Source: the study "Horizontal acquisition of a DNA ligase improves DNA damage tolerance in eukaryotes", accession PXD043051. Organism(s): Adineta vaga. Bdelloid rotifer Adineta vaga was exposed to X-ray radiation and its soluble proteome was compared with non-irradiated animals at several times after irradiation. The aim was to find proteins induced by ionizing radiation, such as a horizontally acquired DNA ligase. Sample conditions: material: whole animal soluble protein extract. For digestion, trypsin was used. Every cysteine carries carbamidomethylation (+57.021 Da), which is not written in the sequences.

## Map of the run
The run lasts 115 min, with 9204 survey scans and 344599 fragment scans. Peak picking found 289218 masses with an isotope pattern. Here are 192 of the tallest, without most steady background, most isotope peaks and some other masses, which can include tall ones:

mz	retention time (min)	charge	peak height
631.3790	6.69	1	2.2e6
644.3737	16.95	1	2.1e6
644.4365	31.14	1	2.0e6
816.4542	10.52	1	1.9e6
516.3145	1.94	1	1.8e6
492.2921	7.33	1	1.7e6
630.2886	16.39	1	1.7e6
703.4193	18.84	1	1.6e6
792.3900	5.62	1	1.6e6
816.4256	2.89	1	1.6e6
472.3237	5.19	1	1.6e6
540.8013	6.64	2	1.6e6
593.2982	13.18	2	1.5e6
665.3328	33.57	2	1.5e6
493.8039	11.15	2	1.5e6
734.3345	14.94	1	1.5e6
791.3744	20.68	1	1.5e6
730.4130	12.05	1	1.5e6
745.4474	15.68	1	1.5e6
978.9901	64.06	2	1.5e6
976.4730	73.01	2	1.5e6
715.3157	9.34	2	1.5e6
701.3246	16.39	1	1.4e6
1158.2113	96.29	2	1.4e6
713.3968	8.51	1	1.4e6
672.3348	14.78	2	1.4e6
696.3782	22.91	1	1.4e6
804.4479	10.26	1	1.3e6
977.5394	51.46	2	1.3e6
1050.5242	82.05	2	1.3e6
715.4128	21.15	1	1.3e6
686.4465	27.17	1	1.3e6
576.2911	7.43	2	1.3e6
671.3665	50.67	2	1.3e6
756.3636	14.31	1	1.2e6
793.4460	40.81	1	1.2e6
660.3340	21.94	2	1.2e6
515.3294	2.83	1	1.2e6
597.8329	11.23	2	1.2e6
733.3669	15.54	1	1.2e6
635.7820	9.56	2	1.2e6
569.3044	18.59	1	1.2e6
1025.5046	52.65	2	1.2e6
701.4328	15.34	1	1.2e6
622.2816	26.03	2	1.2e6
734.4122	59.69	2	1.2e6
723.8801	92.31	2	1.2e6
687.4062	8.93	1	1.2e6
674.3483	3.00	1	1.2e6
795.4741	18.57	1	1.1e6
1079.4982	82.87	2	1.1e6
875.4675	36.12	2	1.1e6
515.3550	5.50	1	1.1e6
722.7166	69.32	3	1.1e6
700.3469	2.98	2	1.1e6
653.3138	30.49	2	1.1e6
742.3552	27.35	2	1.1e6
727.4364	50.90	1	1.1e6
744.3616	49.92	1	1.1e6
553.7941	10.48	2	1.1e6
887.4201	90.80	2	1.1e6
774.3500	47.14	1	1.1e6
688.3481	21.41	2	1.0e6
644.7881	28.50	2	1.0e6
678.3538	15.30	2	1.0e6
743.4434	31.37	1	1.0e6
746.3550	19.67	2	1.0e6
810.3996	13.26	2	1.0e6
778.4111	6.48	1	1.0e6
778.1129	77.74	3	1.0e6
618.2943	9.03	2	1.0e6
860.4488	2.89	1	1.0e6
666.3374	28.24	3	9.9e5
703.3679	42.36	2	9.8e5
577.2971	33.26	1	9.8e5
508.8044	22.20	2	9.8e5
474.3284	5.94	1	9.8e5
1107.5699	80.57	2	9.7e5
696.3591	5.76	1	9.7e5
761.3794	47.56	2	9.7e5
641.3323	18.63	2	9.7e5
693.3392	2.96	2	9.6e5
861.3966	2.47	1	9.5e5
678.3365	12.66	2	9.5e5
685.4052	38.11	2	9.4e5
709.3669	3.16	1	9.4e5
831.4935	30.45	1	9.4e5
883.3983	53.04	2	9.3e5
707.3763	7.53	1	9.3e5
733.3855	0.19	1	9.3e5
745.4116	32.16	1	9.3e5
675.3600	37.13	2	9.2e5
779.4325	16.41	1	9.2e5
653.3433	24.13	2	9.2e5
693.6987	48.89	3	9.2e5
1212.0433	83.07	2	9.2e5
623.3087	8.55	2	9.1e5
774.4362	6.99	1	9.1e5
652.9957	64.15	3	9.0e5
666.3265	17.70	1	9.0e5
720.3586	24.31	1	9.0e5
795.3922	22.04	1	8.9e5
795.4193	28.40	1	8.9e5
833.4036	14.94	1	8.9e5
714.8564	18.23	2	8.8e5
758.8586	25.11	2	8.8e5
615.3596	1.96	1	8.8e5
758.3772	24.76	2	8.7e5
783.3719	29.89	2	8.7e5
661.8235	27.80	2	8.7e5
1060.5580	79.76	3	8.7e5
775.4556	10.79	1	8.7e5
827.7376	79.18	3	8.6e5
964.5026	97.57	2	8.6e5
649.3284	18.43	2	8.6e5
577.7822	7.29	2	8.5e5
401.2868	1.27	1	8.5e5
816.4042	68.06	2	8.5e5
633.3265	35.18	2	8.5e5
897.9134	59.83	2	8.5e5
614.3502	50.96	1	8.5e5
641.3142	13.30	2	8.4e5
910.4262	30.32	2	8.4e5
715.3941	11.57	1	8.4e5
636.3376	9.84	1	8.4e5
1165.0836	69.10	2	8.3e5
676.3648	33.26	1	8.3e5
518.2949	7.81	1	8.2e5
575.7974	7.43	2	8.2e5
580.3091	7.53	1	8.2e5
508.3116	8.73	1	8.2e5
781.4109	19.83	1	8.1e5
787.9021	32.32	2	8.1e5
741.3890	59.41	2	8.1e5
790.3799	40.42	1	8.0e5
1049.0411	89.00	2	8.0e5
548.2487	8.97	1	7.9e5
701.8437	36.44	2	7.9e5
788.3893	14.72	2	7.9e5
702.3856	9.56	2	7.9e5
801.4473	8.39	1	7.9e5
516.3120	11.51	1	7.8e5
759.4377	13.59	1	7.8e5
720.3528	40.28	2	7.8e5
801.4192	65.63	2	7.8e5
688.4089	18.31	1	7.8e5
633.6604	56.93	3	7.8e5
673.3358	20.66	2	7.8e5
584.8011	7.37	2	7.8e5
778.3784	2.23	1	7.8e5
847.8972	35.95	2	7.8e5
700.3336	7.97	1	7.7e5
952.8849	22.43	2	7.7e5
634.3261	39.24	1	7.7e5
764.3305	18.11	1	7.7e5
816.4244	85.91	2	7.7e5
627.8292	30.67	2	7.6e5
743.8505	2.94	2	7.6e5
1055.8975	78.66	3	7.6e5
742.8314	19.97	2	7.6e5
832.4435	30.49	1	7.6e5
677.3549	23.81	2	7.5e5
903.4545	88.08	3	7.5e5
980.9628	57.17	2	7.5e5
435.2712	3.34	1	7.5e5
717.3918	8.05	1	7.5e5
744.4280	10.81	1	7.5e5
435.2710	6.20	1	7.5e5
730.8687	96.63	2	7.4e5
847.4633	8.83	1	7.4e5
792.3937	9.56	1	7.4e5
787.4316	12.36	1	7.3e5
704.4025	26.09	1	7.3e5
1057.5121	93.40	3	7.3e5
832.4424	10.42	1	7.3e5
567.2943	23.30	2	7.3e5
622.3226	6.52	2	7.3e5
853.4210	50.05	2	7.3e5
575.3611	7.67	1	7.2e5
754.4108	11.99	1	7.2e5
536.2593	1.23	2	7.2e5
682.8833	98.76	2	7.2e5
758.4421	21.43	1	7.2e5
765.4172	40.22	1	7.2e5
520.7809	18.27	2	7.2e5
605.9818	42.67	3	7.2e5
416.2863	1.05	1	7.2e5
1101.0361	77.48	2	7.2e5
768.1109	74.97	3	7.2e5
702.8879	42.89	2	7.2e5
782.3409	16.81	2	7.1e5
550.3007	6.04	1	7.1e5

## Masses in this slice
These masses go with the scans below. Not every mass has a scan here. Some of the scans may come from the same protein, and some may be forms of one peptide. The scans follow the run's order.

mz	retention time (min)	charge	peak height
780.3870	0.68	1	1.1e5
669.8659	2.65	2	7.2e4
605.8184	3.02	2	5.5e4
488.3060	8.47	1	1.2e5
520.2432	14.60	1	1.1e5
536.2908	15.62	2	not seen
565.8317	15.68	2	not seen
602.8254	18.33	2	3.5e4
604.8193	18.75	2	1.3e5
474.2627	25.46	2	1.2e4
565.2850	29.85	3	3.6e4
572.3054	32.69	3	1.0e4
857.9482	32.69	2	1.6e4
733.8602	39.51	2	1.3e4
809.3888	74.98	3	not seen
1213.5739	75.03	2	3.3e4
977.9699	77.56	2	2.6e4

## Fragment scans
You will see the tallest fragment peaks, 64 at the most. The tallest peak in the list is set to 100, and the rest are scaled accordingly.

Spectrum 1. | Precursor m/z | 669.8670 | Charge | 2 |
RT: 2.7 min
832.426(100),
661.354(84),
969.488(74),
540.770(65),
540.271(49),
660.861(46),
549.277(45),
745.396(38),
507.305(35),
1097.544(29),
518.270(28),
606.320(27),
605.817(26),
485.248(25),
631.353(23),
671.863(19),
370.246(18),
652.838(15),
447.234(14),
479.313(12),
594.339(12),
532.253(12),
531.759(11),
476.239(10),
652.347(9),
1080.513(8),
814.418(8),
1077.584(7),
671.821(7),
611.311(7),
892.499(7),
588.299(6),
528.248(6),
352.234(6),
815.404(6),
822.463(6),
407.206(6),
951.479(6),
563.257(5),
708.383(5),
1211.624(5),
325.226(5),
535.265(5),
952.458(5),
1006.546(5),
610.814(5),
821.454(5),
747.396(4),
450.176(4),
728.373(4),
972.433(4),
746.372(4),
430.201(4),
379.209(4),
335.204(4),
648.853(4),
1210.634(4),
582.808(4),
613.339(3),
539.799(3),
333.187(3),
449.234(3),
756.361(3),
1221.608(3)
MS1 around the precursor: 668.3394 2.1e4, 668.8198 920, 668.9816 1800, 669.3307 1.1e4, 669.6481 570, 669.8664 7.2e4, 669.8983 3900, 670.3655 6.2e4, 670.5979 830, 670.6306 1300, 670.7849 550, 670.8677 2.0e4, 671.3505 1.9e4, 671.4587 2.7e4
Peptide: KIQHSNLANASR (99%)
Ion assignments: y3 = 333.19 | b3-H2O = 352.23 | b3 = 370.25 | int IQH = 379.21 | y4-NH3 = 430.20 | y4 = 447.23 | y9-H2O(2+) = 476.24 | a4 = 479.31 | y9(2+) = 485.25 | b4 = 507.31 | y5 = 518.27 | y10-H2O(2+) = 540.27 | y10-NH3(2+) = 540.77 | y10(2+) = 549.28 | b11(2+) = 582.81 | b5 = 594.34 | y11(2+) = 605.82 | y11(2+) 13C = 606.32 | y6-H2O = 613.34 | y6 = 631.35 | parent-H2O(2+) = 660.86 | parent-NH3(2+) = 661.35 | b6 = 708.38 | y7-NH3 = 728.37 | y7 = 745.40 | y8-H2O = 814.42 | y8-NH3 = 815.40 | b7 = 821.45 | y8 = 832.43 | b8 = 892.50 | y9-H2O = 951.48 | y9-NH3 = 952.46 | y9 = 969.49 | b9 = 1006.55 | b10 = 1077.58 | y10-NH3 = 1080.51 | y10 = 1097.54 | y11 = 1210.63

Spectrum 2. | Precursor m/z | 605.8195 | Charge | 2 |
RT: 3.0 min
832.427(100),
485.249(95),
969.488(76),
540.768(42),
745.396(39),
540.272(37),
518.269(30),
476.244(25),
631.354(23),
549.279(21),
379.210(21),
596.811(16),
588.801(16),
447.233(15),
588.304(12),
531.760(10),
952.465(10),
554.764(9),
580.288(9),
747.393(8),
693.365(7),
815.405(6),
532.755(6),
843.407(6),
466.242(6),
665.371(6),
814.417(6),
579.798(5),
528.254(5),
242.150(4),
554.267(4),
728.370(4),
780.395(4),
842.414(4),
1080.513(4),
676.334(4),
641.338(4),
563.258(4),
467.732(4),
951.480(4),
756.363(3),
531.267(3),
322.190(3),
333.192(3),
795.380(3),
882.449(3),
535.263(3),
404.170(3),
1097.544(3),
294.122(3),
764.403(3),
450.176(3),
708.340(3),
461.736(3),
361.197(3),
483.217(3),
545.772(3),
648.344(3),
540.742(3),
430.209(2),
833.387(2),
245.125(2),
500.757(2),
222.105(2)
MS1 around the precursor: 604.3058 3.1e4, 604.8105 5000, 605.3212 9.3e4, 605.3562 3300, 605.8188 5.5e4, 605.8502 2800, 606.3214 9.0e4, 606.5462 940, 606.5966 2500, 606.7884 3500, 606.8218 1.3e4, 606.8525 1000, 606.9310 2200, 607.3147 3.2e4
Relative to scan 1, this peptide measures about 128.10 Da lighter. The peaks in common include that scan's y5, y6, y7, y8, y9, y9(2+), y10 and y10(2+). Shifted by that mass: that scan's b3 to 242.15 (b2 here), b4 to 379.21 (b3 here), b5 to 466.24 (b4 here), b6 to 580.29 (b5 here), b7 to 693.37 (b6 here).
Peptide: IQHSNLANASR (99%)
Ion assignments: b2 = 242.15 | y2-NH3 = 245.13 | y3 = 333.19 | b3-H2O = 361.20 | b3 = 379.21 | y4-NH3 = 430.21 | y4 = 447.23 | b4 = 466.24 | y9-H2O(2+) = 476.24 | y9(2+) = 485.25 | y5 = 518.27 | y10-H2O(2+) = 540.27 | y10-NH3(2+) = 540.77 | y10(2+) = 549.28 | b5-NH3 = 563.26 | b5 = 580.29 | parent-H2O(2+) = 596.81 | y6 = 631.35 | a6 = 665.37 | b6-NH3 = 676.33 | b6 = 693.37 | y7-NH3 = 728.37 | y7 = 745.40 | b7 = 764.40 | y8-H2O = 814.42 | y8-NH3 = 815.41 | y8 = 832.43 | y9-H2O = 951.48 | y9-NH3 = 952.47 | y9 = 969.49 | y10-NH3 = 1080.51 | y10 = 1097.54

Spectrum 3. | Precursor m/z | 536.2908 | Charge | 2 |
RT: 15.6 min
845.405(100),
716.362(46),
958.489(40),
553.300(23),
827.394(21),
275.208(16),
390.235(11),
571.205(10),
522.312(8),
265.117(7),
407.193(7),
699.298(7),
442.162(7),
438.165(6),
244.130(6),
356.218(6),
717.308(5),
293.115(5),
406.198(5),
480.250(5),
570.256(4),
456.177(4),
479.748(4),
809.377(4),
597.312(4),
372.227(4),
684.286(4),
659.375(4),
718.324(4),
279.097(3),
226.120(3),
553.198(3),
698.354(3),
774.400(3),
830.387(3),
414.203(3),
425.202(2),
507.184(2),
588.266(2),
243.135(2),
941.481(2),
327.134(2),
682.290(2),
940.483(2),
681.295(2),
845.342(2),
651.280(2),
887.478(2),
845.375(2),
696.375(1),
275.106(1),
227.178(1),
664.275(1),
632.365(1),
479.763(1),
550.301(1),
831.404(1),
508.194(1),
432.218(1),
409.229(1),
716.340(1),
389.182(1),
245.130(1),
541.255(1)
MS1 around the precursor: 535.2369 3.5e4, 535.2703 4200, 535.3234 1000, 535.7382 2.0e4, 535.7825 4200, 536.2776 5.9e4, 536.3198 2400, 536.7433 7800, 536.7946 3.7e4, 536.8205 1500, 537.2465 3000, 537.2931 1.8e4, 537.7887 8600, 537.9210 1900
Peptide: IIEYYDKK (95%)
Ion assignments: b2 = 227.18 | int IE = 243.14 | int DK = 244.13 | int EY-CO = 265.12 | int EY-H2O = 275.11 | y2 = 275.21 | int YD = 279.10 | int EY = 293.12 | int YY = 327.13 | b3 = 356.22 | y3-H2O = 372.23 | y3 = 390.24 | int IEY = 406.20 | int YDK = 407.19 | y6-H2O(2+) = 414.20 | int EYY-H2O = 438.17 | int YYD = 442.16 | int EYY = 456.18 | y7(2+) = 479.75 | y7(2+) 13C = 480.25 | y4 = 553.30 | int YYDK = 570.26 | int EYYD = 571.21 | y5-H2O = 698.35 | y5 = 716.36 | y6-H2O = 827.39 | y6 = 845.41 | y7-H2O = 940.48 | y7-H2O 13C = 941.48 | y7 = 958.49

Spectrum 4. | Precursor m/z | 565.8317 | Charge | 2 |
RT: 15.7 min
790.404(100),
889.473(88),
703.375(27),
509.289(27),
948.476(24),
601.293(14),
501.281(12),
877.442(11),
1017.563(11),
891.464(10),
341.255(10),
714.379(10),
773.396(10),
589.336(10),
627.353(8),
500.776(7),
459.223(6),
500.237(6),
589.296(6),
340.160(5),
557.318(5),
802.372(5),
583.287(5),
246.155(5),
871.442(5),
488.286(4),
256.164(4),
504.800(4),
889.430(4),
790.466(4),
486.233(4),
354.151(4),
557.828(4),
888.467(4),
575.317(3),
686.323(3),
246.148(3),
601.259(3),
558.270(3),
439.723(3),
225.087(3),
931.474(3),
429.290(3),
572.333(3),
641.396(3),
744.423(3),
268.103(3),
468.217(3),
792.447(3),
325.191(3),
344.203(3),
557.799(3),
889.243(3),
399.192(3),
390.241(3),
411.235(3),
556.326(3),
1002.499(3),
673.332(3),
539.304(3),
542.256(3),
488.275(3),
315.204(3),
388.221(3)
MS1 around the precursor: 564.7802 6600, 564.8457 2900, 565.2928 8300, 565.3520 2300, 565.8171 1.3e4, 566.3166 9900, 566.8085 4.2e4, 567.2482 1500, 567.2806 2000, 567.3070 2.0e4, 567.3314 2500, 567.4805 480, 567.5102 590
Peptide: IKVSNTIEAR (98%)
Ion assignments: y2 = 246.16 | int KVS = 315.20 | b3 = 341.26 | y4 = 488.29 | y9-NH3(2+) = 500.78 | y9(2+) = 509.29 | parent-NH3(2+) = 557.32 | y5 = 589.34 | y6 = 703.38 | y7 = 790.40 | y8 = 889.47 | y9 = 1017.56

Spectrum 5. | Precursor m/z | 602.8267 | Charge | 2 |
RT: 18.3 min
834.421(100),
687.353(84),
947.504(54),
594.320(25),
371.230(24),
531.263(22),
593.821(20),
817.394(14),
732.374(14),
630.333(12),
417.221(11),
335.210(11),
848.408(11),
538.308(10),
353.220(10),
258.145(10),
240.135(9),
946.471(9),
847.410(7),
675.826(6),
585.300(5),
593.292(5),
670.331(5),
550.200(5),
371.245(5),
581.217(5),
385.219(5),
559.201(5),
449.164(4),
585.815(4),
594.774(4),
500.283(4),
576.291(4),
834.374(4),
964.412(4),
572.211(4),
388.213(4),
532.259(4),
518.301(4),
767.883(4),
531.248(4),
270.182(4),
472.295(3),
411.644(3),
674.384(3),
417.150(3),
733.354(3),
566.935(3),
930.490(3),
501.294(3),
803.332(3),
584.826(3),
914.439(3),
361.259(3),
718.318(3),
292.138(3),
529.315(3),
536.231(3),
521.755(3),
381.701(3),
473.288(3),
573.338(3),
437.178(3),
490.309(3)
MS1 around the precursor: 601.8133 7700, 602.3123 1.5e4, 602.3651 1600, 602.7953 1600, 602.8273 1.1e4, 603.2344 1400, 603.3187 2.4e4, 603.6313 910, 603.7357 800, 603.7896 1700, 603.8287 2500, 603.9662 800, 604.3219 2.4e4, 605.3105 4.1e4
Peptide: EKLFGVNQNR (99%)
Ion assignments: b2-H2O = 240.14 | b2 = 258.15 | b3-H2O = 353.22 | b3 = 371.23 | y3 = 417.22 | b4-H2O = 500.28 | b4 = 518.30 | y4 = 531.26 | y9(2+) = 538.31 | parent-H2O(2+) = 593.82 | parent-NH3(2+) = 594.32 | y5 = 630.33 | y6-NH3 = 670.33 | b6 = 674.38 | y6 = 687.35 | y7-NH3 = 817.39 | y7 = 834.42 | y8-NH3 = 930.49 | y8 = 947.50

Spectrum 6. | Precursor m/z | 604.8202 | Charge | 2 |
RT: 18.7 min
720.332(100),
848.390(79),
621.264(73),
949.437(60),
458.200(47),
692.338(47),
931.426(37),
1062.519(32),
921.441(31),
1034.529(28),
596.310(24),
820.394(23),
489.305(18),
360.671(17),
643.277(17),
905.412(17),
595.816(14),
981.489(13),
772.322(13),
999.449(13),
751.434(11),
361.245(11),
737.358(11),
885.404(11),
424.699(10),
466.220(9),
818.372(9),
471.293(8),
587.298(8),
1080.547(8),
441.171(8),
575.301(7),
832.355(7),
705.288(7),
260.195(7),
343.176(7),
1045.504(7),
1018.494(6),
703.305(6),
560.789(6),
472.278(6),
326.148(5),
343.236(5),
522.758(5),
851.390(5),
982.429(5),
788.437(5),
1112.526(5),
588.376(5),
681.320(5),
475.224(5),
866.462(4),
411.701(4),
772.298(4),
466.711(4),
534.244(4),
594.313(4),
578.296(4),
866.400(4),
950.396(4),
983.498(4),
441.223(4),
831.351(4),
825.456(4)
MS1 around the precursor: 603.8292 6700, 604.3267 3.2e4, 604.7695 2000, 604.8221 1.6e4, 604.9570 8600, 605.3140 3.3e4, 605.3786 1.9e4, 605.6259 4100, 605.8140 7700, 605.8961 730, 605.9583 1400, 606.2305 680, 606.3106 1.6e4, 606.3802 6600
Peptide: ARDDYVQTLK (99%)
Ion assignments: y2 = 260.20 | b3-NH3 = 326.15 | b3 = 343.18 | y3-H2O = 343.24 | b6(2+) = 360.67 | y3 = 361.25 | b7(2+) = 424.70 | b4-NH3 = 441.17 | b4 = 458.20 | b8-H2O(2+) = 466.22 | b8-NH3(2+) = 466.71 | y4-H2O = 471.29 | y4-NH3 = 472.28 | b8(2+) = 475.22 | y4 = 489.31 | b9-H2O(2+) = 522.76 | y9-NH3(2+) = 560.79 | y5 = 588.38 | parent-H2O(2+) = 595.82 | parent-NH3(2+) = 596.31 | b5 = 621.26 | a6 = 692.34 | b6-NH3 = 703.31 | b6 = 720.33 | y6 = 751.43 | a7 = 820.39 | b7 = 848.39 | y7 = 866.46 | a8 = 921.44 | b8-H2O = 931.43 | b8 = 949.44 | y8 = 981.49 | a9 = 1034.53 | b9-NH3 = 1045.50 | b9 = 1062.52

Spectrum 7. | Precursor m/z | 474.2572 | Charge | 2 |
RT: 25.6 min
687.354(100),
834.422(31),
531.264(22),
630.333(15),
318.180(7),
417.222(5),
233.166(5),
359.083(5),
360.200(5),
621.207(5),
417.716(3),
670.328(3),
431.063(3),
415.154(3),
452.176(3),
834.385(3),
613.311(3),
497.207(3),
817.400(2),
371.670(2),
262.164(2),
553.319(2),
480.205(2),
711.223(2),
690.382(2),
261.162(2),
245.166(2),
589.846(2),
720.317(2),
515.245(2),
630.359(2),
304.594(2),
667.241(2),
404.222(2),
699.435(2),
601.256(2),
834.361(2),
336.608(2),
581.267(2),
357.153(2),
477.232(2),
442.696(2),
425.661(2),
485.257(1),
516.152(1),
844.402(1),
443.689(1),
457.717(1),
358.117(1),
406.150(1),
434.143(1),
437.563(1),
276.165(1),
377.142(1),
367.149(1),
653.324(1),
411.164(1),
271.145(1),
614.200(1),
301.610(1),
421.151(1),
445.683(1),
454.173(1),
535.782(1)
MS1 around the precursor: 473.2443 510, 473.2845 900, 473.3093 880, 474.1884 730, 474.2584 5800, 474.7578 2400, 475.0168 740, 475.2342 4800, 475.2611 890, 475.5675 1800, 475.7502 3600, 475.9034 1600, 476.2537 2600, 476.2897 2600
Relative to scan 5, the neutral mass is about 257.14 Da lighter. Recurring here: that scan's y3, y4, y5, y6 and y7. Moved by the same mass: scan 5's b4 to 261.16 (b2 here).
Peptide: LFGVNQNR (99%)
Ion assignments: a2 = 233.17 | b2 = 261.16 | b3 = 318.18 | int NQN = 357.15 | y3 = 417.22 | y7(2+) = 417.72 | y4 = 531.26 | y5-NH3 = 613.31 | y5 = 630.33 | y6-NH3 = 670.33 | y6 = 687.35 | y7-NH3 = 817.40 | y7 = 834.42

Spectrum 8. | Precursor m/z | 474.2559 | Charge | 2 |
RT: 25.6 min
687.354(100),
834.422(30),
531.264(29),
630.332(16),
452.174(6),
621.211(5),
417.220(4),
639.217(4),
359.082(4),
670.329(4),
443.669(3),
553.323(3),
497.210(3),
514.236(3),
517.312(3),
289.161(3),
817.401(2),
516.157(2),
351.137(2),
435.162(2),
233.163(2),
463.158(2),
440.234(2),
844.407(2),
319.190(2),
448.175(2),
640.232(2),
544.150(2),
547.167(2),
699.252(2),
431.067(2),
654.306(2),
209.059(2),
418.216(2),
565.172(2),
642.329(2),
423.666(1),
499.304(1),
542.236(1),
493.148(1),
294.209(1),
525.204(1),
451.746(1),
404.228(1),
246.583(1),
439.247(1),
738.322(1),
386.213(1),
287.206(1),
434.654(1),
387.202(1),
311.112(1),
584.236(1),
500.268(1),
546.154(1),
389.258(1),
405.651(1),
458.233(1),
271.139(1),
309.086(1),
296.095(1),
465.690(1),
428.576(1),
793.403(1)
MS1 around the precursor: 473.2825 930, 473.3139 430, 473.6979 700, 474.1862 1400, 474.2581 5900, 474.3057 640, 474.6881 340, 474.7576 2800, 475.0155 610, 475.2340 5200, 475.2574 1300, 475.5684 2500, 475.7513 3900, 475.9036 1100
The same precursor as scan 7 and at about the same time. Shared peaks include scan 7's y3, y4, y5, y6 and y7.
Peptide: LFGVNQNR (99%)
Ion assignments: a2 = 233.16 | int GVN = 271.14 | y2 = 289.16 | y3 = 417.22 | y4-NH3 = 514.24 | y4 = 531.26 | y5 = 630.33 | b6-NH3 = 642.33 | y6-NH3 = 670.33 | y6 = 687.35 | y7-NH3 = 817.40 | y7 = 834.42

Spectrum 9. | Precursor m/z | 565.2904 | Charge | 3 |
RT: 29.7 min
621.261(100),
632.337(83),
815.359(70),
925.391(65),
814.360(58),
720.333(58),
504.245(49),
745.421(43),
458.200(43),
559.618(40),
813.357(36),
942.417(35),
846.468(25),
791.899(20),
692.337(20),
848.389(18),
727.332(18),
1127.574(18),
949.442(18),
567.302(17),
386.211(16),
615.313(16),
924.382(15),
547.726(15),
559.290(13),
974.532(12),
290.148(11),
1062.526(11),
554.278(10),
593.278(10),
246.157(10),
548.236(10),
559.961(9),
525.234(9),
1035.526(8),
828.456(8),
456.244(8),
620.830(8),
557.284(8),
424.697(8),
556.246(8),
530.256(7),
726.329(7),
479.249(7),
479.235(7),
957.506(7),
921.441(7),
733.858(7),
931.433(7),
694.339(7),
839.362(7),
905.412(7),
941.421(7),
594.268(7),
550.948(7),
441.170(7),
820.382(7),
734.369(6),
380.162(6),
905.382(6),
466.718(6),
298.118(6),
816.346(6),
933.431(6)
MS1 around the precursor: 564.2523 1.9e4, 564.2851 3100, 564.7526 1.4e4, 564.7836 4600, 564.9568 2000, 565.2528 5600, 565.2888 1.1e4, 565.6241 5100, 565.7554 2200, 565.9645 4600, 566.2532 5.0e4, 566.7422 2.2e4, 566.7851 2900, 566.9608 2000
Compared with scan 6, this peptide measures about 485.22 Da heavier. The peaks in common include scan 6's b4, b5, b6, b7, b7(2+), b8 and b9. Shifted by that mass: scan 6's y2 to 745.42 (y6 here), y3 to 846.47 (y7 here), y4 to 974.53 (y8 here).
Peptide: ARDDYVQTLKEEAR (99%)
Ion assignments: y2 = 246.16 | b7(2+) = 424.70 | b4-NH3 = 441.17 | b4 = 458.20 | b8-NH3(2+) = 466.72 | y8-NH3(2+) = 479.25 | y4 = 504.25 | parent-H2O(3+) = 559.29 | parent-NH3(3+) = 559.62 | y5-NH3 = 615.31 | b5 = 621.26 | y5 = 632.34 | a6 = 692.34 | b6 = 720.33 | y12(2+) = 733.86 | y6 = 745.42 | y7-H2O = 828.46 | y7 = 846.47 | b7 = 848.39 | a8 = 921.44 | b8-H2O = 931.43 | b8 = 949.44 | y8-NH3 = 957.51 | y8 = 974.53 | b9 = 1062.53

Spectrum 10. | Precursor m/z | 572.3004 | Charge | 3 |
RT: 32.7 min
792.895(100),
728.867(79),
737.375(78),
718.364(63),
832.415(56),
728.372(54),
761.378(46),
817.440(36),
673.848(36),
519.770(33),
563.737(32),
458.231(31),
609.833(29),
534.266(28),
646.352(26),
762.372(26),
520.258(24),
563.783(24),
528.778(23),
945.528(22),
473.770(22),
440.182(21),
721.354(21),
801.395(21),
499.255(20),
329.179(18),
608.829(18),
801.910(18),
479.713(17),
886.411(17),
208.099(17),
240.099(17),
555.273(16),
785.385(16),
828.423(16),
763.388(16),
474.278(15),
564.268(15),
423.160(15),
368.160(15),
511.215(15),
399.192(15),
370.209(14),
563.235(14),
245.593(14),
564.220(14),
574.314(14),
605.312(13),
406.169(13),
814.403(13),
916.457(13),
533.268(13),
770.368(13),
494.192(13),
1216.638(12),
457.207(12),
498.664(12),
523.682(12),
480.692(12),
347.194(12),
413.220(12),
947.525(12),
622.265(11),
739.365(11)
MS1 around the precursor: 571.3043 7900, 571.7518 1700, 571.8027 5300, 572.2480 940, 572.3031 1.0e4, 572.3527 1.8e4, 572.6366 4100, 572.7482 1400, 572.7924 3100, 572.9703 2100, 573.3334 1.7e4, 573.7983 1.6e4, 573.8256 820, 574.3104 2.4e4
Peptide: IQQEAAEKVEEIEAK (99%)
Ion assignments: y3-H2O = 329.18 | y3 = 347.19 | b3 = 370.21 | int QQEA = 457.21 | b4 = 499.26 | y9-H2O(2+) = 528.78 | b10-NH3(2+) = 555.27 | b10(2+) = 563.78 | y11(2+) = 608.83 | y6 = 718.36 | y13-H2O(2+) = 728.37 | y13-NH3(2+) = 728.87 | y13(2+) = 737.38 | b7 = 770.37 | y14-NH3(2+) = 792.90 | y14(2+) = 801.40 | y7 = 817.44 | y8 = 945.53 | y11 = 1216.64

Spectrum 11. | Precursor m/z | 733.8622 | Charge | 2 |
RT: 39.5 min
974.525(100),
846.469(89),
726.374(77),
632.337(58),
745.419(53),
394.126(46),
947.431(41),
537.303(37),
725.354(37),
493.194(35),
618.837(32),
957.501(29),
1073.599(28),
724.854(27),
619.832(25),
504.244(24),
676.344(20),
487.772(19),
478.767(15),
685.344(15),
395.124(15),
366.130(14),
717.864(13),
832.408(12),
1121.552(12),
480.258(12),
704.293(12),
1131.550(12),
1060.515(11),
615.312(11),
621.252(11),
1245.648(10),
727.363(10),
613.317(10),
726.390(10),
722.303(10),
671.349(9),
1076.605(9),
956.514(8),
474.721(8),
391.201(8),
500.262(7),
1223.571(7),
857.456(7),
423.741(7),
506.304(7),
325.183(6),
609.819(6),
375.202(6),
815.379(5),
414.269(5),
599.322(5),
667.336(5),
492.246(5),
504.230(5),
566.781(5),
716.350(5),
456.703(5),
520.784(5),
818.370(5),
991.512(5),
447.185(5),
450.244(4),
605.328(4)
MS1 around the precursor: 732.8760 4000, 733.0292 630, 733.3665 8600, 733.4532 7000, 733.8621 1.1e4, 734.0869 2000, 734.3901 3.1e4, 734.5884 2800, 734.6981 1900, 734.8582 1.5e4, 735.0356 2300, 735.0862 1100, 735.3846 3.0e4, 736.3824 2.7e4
Compared with scan 9, the neutral mass is about 227.14 Da lighter. The peaks in common include that scan's y4, y5, y6, y7 and y8. Moved by the same mass: scan 9's b5 to 394.13 (b3 here), b6 to 493.19 (b4 here), b7 to 621.25 (b5 here), b8 to 722.30 (b6 here).
Peptide: DDYVQTLKEEAR (99%)
Ion assignments: a3 = 366.13 | y3 = 375.20 | int YVQ = 391.20 | b3 = 394.13 | y7(2+) = 423.74 | y8-H2O(2+) = 478.77 | y8(2+) = 487.77 | int YVQT = 492.25 | b4 = 493.19 | y4 = 504.24 | y9(2+) = 537.30 | y5-NH3 = 615.31 | y10(2+) = 618.84 | b5 = 621.25 | y5 = 632.34 | y11-H2O(2+) = 667.34 | y11(2+) = 676.34 | b6-H2O = 704.29 | b6 = 722.30 | parent-H2O(2+) = 724.85 | parent-NH3(2+) = 725.35 | y6 = 745.42 | b7-NH3 = 818.37 | y7 = 846.47 | y8-H2O = 956.51 | y8-NH3 = 957.50 | y8 = 974.53 | y9 = 1073.60

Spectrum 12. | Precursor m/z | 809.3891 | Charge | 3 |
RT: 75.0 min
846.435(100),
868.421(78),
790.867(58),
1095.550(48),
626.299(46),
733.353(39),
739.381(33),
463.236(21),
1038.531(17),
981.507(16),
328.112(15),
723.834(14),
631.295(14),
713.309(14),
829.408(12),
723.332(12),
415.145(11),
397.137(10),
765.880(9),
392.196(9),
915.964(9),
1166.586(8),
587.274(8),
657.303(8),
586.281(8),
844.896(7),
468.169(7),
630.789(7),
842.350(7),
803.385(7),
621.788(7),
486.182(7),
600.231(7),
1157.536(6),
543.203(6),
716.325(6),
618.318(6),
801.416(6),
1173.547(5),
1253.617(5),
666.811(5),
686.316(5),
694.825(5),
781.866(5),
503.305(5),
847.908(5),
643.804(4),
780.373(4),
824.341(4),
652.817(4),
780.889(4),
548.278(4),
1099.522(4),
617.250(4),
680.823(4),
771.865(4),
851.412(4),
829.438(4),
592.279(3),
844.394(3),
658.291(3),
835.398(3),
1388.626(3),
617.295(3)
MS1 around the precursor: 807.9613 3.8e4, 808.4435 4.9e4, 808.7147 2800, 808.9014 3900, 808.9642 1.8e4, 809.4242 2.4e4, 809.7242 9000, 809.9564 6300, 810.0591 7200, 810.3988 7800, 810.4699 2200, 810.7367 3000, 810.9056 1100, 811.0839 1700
Peptide: IDDKNFLPDDSAGGIELYAMGGK (99%)
Ion assignments: int PDD = 328.11 | y4 = 392.20 | int PDDS = 415.15 | y5 = 463.24 | int PDDSA = 486.18 | int PDDSAG = 543.20 | y11(2+) = 548.28 | b5 = 586.28 | b10(2+) = 587.27 | b11-H2O(2+) = 621.79 | y6 = 626.30 | b11(2+) = 630.79 | b12-H2O(2+) = 657.30 | b13(2+) = 694.83 | b6-NH3 = 716.33 | b14(2+) = 723.33 | b14(2+) 13C = 723.83 | b6 = 733.35 | y7 = 739.38 | y16-H2O(2+) = 781.87 | y16(2+) = 790.87 | parent-H2O(3+) = 803.39 | b7-NH3 = 829.41 | b16-H2O(2+) = 835.40 | b16(2+) = 844.39 | b7 = 846.44 | y8 = 868.42 | y9 = 981.51 | y10 = 1038.53 | y11 = 1095.55 | y21(2+) = 1099.52 | y12 = 1166.59 | b10 = 1173.55 | y13 = 1253.62 | b13 = 1388.63

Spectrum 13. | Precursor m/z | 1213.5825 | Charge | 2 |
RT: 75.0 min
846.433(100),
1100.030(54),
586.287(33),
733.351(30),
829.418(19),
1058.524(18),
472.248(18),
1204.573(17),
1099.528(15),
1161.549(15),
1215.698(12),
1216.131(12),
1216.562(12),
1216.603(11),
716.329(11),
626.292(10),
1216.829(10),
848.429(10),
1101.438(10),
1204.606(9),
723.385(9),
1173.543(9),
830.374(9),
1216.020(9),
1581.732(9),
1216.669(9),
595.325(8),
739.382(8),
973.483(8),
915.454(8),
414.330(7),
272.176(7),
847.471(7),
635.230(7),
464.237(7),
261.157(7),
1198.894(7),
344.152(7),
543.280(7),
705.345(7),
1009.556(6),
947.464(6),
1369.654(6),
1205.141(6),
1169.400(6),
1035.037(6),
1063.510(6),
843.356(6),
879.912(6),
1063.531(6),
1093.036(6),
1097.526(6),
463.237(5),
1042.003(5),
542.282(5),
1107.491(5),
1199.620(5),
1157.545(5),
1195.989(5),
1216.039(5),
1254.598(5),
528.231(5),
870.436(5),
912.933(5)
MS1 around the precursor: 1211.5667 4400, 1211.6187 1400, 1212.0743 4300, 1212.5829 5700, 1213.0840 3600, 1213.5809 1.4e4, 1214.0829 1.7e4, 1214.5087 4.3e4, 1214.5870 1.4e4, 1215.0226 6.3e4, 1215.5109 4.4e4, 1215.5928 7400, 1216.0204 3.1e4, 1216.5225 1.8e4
Same neutral mass as scan 12, at another charge and at about the same time. The peaks in common include scan 12's b5, b6, b7, b10, y5, y6, y7 and y21(2+).
Peptide: IDDKNFLPDDSAGGIELYAMGGK (99%)
Ion assignments: y3 = 261.16 | y5 = 463.24 | b4 = 472.25 | b5 = 586.29 | y6 = 626.29 | b6-NH3 = 716.33 | b6 = 733.35 | y7 = 739.38 | b7-NH3 = 829.42 | b7 = 846.43 | y20(2+) = 1042.00 | b9 = 1058.52 | y21(2+) = 1099.53 | b10 = 1173.54 | parent-H2O(2+) = 1204.57

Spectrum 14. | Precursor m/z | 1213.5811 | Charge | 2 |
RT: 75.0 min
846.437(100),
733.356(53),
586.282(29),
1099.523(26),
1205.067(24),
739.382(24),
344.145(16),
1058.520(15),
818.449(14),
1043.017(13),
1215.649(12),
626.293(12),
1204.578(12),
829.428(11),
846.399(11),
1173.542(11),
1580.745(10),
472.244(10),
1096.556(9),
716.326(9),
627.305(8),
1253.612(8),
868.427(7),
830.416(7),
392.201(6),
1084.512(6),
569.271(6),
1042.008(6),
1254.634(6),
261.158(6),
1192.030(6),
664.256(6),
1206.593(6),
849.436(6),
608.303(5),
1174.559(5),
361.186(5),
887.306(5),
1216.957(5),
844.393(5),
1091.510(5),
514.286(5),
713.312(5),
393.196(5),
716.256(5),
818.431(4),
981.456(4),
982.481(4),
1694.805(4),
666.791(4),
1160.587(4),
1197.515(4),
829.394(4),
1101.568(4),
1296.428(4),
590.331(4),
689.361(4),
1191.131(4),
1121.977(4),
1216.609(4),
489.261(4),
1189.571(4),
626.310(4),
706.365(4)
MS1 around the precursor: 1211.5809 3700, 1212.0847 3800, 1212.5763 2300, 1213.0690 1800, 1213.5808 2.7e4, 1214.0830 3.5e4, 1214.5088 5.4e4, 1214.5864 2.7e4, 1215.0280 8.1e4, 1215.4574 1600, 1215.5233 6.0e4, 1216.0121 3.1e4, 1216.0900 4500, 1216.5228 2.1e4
Same neutral mass as scan 12, in a different charge state and at about the same time. Recurring here: that scan's b10, b16(2+), y4, y6, y7, y8, y13 and y21(2+).
Peptide: IDDKNFLPDDSAGGIELYAMGGK (99%)
Ion assignments: y3 = 261.16 | b3 = 344.15 | y4 = 392.20 | b4 = 472.24 | b5 = 586.28 | y6 = 626.29 | y13(2+) = 627.31 | b6-NH3 = 716.33 | b6 = 733.36 | y7 = 739.38 | b7-NH3 = 829.39 | b16(2+) = 844.39 | b7 = 846.44 | y8 = 868.43 | b18(2+) = 982.48 | y20(2+) = 1042.01 | b9 = 1058.52 | y21(2+) = 1099.52 | b10 = 1173.54 | parent-H2O(2+) = 1204.58 | parent-NH3(2+) = 1205.07 | y13 = 1253.61 | y16 = 1580.75

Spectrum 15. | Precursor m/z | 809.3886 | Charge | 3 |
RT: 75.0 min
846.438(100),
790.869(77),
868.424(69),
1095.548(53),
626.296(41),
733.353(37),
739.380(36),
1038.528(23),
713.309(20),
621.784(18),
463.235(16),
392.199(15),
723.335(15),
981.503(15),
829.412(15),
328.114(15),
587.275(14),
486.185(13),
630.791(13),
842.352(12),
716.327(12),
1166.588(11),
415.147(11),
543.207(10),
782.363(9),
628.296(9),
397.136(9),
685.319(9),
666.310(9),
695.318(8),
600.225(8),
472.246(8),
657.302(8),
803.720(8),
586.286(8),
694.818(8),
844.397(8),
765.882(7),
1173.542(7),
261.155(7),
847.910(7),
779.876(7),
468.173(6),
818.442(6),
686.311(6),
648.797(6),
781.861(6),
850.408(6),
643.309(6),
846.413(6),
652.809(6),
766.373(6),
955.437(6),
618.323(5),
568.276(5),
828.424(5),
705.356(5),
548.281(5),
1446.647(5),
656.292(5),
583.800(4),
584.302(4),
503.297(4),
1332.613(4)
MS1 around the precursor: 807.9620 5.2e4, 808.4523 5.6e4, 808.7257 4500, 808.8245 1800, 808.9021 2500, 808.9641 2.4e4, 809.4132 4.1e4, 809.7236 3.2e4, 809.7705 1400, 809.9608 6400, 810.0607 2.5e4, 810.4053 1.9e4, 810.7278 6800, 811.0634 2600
Same precursor as scan 12 and at about the same time. Shared peaks include that scan's y7, y8, y9, y10, y11, y11(2+), y12 and y16(2+).
Peptide: IDDKNFLPDDSAGGIELYAMGGK (99%)
Ion assignments: y3 = 261.16 | int PDD = 328.11 | y4 = 392.20 | int PDDS = 415.15 | y5 = 463.24 | b4 = 472.25 | int PDDSA = 486.19 | int KNFL = 503.30 | int PDDSAG = 543.21 | y11(2+) = 548.28 | b5-H2O = 568.28 | y12(2+) = 583.80 | y12(2+) 13C = 584.30 | b5 = 586.29 | b10(2+) = 587.28 | b11-H2O(2+) = 621.78 | y6 = 626.30 | b11(2+) = 630.79 | b12-H2O(2+) = 657.30 | b12(2+) = 666.31 | b13-NH3(2+) = 686.31 | b13(2+) = 694.82 | b13(2+) 13C = 695.32 | a6 = 705.36 | b6-NH3 = 716.33 | b14(2+) = 723.34 | b6 = 733.35 | y7 = 739.38 | b15(2+) = 779.88 | y16-H2O(2+) = 781.86 | y16-NH3(2+) = 782.36 | y16(2+) = 790.87 | parent-NH3(3+) = 803.72 | a7 = 818.44 | b7-H2O = 828.42 | b7-NH3 = 829.41 | b16(2+) = 844.40 | b7 = 846.44 | y8-H2O = 850.41 | y8 = 868.42 | y9 = 981.50 | y10 = 1038.53 | y11 = 1095.55 | y12 = 1166.59 | b10 = 1173.54

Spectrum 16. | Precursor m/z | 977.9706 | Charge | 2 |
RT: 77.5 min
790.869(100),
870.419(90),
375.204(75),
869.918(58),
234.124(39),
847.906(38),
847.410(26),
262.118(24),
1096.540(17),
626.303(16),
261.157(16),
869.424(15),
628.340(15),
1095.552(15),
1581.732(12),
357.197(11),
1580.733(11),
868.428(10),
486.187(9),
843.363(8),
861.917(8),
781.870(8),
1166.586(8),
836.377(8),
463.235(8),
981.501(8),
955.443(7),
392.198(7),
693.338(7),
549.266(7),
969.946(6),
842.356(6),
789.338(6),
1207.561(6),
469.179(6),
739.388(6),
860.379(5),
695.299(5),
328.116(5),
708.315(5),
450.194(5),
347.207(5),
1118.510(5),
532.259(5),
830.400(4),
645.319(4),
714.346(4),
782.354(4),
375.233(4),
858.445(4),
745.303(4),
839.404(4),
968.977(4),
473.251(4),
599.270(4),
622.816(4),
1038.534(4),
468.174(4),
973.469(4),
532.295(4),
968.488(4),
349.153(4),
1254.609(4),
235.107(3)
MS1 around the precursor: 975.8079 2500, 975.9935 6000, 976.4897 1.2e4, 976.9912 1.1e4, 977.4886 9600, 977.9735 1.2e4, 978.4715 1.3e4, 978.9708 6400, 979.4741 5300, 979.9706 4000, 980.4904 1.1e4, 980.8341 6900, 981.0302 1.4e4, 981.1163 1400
Against scan 15, this peptide measures about 471.22 Da lighter. The peaks in common include that scan's y6, y7, y8, y9, y10, y11, y12 and y16(2+).
Peptide: NFLPDDSAGGIELYAMGGK (99%)
Ion assignments: a2 = 234.12 | int YA = 235.11 | y3 = 261.16 | b2 = 262.12 | int PDD = 328.12 | a3 = 347.21 | b3-H2O = 357.20 | b3 = 375.20 | y4 = 392.20 | y5 = 463.24 | int PDDSA = 486.19 | y6 = 626.30 | y7 = 739.39 | y16-H2O(2+) = 781.87 | y16-NH3(2+) = 782.35 | b7 = 789.34 | y16(2+) = 790.87 | b8-NH3 = 843.36 | y17(2+) = 847.41 | y17(2+) 13C = 847.91 | b8 = 860.38 | y8 = 868.43 | y9 = 981.50 | y10 = 1038.53 | y11 = 1095.55 | y12 = 1166.59 | y16 = 1580.73 | y16 13C = 1581.73

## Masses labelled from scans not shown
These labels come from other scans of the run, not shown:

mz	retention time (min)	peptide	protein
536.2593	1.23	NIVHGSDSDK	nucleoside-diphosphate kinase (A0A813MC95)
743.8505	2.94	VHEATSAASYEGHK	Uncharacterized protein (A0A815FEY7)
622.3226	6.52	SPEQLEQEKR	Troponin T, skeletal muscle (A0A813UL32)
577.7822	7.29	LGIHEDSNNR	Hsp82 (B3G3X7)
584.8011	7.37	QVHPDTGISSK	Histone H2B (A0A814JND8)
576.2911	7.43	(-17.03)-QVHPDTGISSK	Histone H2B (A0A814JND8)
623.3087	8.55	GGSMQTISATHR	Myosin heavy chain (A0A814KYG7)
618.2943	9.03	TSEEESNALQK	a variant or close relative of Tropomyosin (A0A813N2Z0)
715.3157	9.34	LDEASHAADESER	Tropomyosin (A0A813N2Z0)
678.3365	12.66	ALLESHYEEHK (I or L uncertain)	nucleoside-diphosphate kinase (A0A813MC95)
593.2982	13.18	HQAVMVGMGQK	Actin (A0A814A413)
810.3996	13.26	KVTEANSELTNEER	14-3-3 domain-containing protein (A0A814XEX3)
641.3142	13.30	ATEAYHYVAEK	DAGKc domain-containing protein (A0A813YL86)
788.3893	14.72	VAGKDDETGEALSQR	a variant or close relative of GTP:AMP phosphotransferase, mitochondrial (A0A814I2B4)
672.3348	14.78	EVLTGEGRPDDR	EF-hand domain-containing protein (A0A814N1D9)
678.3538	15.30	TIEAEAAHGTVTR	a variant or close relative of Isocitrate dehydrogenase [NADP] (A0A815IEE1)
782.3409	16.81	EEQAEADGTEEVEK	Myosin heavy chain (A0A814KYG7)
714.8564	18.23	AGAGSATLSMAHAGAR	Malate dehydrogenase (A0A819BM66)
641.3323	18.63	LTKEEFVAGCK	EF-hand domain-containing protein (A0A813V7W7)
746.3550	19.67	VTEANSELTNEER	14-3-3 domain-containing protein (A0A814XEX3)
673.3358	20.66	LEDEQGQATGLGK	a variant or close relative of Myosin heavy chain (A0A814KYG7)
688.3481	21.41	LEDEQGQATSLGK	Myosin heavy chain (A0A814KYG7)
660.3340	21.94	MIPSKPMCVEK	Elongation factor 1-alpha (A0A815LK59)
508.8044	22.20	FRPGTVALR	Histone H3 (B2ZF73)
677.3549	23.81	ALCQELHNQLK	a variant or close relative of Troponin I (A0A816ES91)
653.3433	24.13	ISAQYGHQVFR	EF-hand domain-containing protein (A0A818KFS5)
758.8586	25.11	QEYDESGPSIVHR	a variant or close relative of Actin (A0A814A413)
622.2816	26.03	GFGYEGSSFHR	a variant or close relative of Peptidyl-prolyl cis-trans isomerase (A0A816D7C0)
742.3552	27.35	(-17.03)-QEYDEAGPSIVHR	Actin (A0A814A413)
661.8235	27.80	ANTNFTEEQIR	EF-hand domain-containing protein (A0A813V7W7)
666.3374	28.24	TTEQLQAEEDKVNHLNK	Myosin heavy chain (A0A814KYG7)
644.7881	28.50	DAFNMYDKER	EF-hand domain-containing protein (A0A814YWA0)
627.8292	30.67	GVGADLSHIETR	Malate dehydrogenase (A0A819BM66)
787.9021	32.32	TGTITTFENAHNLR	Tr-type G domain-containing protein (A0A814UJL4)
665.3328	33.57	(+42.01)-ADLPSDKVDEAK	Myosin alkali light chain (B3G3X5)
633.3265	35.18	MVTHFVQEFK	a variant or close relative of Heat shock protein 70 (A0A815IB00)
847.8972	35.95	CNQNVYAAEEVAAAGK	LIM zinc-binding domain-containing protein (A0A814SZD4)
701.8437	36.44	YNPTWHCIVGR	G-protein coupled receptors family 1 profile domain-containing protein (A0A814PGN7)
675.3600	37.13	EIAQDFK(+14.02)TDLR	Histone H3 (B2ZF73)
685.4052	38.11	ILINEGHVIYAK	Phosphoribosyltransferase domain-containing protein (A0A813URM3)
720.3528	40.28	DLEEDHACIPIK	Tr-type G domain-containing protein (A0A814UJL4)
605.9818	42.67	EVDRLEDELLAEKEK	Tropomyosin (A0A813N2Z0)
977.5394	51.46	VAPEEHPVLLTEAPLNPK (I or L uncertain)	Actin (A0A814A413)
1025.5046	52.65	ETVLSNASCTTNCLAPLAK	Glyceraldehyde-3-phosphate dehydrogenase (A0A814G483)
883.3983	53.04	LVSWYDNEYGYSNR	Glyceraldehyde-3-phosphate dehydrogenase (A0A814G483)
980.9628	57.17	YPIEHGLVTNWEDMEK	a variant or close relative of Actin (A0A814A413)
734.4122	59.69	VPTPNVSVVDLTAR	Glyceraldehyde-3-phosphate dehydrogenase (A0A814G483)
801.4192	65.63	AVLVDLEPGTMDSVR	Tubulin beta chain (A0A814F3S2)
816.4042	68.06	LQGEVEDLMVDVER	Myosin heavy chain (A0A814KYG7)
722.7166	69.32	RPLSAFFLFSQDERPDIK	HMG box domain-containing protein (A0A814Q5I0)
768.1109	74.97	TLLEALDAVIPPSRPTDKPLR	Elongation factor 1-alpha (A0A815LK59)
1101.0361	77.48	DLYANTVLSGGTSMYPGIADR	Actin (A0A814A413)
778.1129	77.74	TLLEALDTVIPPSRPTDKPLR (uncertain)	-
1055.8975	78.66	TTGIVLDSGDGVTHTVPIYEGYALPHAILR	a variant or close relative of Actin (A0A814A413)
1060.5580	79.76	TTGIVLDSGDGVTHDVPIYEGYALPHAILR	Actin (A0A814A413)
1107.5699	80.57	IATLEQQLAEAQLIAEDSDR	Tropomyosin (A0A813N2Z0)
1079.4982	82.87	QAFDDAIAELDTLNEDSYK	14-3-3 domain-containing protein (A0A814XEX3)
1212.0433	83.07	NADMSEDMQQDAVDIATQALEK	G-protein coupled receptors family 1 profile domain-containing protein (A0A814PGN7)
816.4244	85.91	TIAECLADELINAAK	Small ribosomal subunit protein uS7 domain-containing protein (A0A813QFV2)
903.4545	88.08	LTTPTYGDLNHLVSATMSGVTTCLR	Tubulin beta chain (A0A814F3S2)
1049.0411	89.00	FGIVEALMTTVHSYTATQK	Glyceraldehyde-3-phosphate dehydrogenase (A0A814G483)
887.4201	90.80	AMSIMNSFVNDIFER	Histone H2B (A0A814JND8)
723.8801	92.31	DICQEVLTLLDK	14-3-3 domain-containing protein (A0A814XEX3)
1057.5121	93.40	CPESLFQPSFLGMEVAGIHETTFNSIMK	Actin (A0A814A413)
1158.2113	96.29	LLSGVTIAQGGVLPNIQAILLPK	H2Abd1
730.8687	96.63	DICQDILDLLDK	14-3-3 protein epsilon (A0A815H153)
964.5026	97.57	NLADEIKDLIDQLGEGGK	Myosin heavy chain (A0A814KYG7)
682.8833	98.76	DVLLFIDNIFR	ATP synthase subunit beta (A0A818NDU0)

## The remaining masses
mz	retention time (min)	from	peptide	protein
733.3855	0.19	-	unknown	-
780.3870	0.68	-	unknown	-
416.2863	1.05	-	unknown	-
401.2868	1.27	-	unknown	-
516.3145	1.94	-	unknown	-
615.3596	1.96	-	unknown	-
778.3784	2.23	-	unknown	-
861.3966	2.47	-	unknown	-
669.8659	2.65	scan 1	KIQHSNLANASR	V-type proton ATPase subunit E (A0A815VHY7)
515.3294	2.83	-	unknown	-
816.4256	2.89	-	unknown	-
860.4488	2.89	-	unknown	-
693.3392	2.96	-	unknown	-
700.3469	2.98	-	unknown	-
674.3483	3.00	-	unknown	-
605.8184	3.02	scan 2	IQHSNLANASR	V-type proton ATPase subunit E (A0A815VHY7)
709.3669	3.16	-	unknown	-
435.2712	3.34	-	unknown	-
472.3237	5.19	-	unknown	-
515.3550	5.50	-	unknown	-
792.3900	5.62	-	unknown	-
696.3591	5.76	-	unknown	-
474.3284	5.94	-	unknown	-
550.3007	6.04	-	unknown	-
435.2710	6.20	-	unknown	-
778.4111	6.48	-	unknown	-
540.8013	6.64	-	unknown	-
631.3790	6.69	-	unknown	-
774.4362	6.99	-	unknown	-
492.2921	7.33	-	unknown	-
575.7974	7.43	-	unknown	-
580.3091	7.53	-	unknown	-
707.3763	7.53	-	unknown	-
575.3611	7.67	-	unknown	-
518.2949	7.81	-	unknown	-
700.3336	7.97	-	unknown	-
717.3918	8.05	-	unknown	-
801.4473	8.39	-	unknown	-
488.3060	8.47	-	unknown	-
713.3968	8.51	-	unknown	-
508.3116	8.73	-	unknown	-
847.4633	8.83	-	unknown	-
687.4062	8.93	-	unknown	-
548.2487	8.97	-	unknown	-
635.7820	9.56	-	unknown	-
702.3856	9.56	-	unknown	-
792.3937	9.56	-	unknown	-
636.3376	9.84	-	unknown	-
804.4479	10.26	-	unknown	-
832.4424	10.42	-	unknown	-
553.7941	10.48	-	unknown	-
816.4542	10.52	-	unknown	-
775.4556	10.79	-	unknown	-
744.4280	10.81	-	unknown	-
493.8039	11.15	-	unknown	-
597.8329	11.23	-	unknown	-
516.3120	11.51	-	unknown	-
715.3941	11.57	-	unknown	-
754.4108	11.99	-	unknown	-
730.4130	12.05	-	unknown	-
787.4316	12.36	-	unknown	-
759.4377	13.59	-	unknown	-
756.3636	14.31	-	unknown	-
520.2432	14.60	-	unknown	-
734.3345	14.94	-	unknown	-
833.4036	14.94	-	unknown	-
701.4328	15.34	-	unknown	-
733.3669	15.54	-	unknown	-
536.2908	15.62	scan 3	IIEYYDKK	V-type proton ATPase subunit E (A0A815VHY7)
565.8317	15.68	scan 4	IKVSNTIEAR	V-type proton ATPase subunit E (A0A815VHY7)
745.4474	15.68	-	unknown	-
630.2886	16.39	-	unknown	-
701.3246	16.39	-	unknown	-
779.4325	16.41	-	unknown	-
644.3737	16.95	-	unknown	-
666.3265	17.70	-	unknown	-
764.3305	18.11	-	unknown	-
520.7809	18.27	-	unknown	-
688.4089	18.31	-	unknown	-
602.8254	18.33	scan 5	EKLFGVNQNR	V-type proton ATPase subunit E (A0A815VHY7)
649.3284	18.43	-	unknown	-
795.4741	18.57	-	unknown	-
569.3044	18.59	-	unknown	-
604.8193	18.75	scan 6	ARDDYVQTLK	V-type proton ATPase subunit E (A0A815VHY7)
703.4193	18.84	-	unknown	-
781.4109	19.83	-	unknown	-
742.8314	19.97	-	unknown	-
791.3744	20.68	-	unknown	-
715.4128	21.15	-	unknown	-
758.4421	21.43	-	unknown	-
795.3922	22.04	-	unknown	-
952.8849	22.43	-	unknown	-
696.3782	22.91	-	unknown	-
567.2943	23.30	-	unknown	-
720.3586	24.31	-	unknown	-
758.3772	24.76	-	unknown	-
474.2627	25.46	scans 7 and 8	LFGVNQNR	V-type proton ATPase subunit E (A0A815VHY7)
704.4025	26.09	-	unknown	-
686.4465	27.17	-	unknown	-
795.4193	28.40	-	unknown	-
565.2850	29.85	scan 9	ARDDYVQTLKEEAR	V-type proton ATPase subunit E (A0A815VHY7)
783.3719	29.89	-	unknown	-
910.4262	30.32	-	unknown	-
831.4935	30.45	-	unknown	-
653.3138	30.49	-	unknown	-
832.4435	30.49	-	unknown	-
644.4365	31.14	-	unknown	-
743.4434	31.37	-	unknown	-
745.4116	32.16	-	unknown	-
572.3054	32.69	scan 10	IQQEAAEKVEEIEAK	V-type proton ATPase subunit E (A0A815VHY7)
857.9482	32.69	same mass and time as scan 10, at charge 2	IQQEAAEKVEEIEAK	V-type proton ATPase subunit E (A0A815VHY7)
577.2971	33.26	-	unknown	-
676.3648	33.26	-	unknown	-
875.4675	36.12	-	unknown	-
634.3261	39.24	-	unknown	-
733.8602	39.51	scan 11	DDYVQTLKEEAR	V-type proton ATPase subunit E (A0A815VHY7)
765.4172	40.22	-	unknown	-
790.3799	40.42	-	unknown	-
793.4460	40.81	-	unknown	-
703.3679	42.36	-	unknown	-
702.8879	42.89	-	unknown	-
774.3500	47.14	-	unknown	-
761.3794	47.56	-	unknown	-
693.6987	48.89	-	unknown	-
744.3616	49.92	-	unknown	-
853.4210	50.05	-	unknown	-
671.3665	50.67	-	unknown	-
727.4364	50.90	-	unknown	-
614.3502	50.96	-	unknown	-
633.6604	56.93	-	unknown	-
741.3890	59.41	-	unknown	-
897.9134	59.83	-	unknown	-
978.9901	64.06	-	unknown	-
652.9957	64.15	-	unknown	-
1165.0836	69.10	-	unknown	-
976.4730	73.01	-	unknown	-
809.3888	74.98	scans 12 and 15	IDDKNFLPDDSAGGIELYAMGGK	V-type proton ATPase subunit E (A0A815VHY7)
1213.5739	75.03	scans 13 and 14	IDDKNFLPDDSAGGIELYAMGGK	V-type proton ATPase subunit E (A0A815VHY7)
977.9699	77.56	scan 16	NFLPDDSAGGIELYAMGGK	V-type proton ATPase subunit E (A0A815VHY7)
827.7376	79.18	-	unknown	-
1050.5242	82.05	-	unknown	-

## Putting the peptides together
- Scans 1, 2, 3, 4, 5, 6, 7, 8, 9, 10, 11, 12, 13, 14, 15 and 16: 12 peptides of V-type proton ATPase subunit E (XAT740_LOCUS41783, A0A815VHY7, Adineta ricciae). These scans cover residues 19-33, 53-60, 69-80, 86-99, 168-200 and 214-223 of its 227 residues.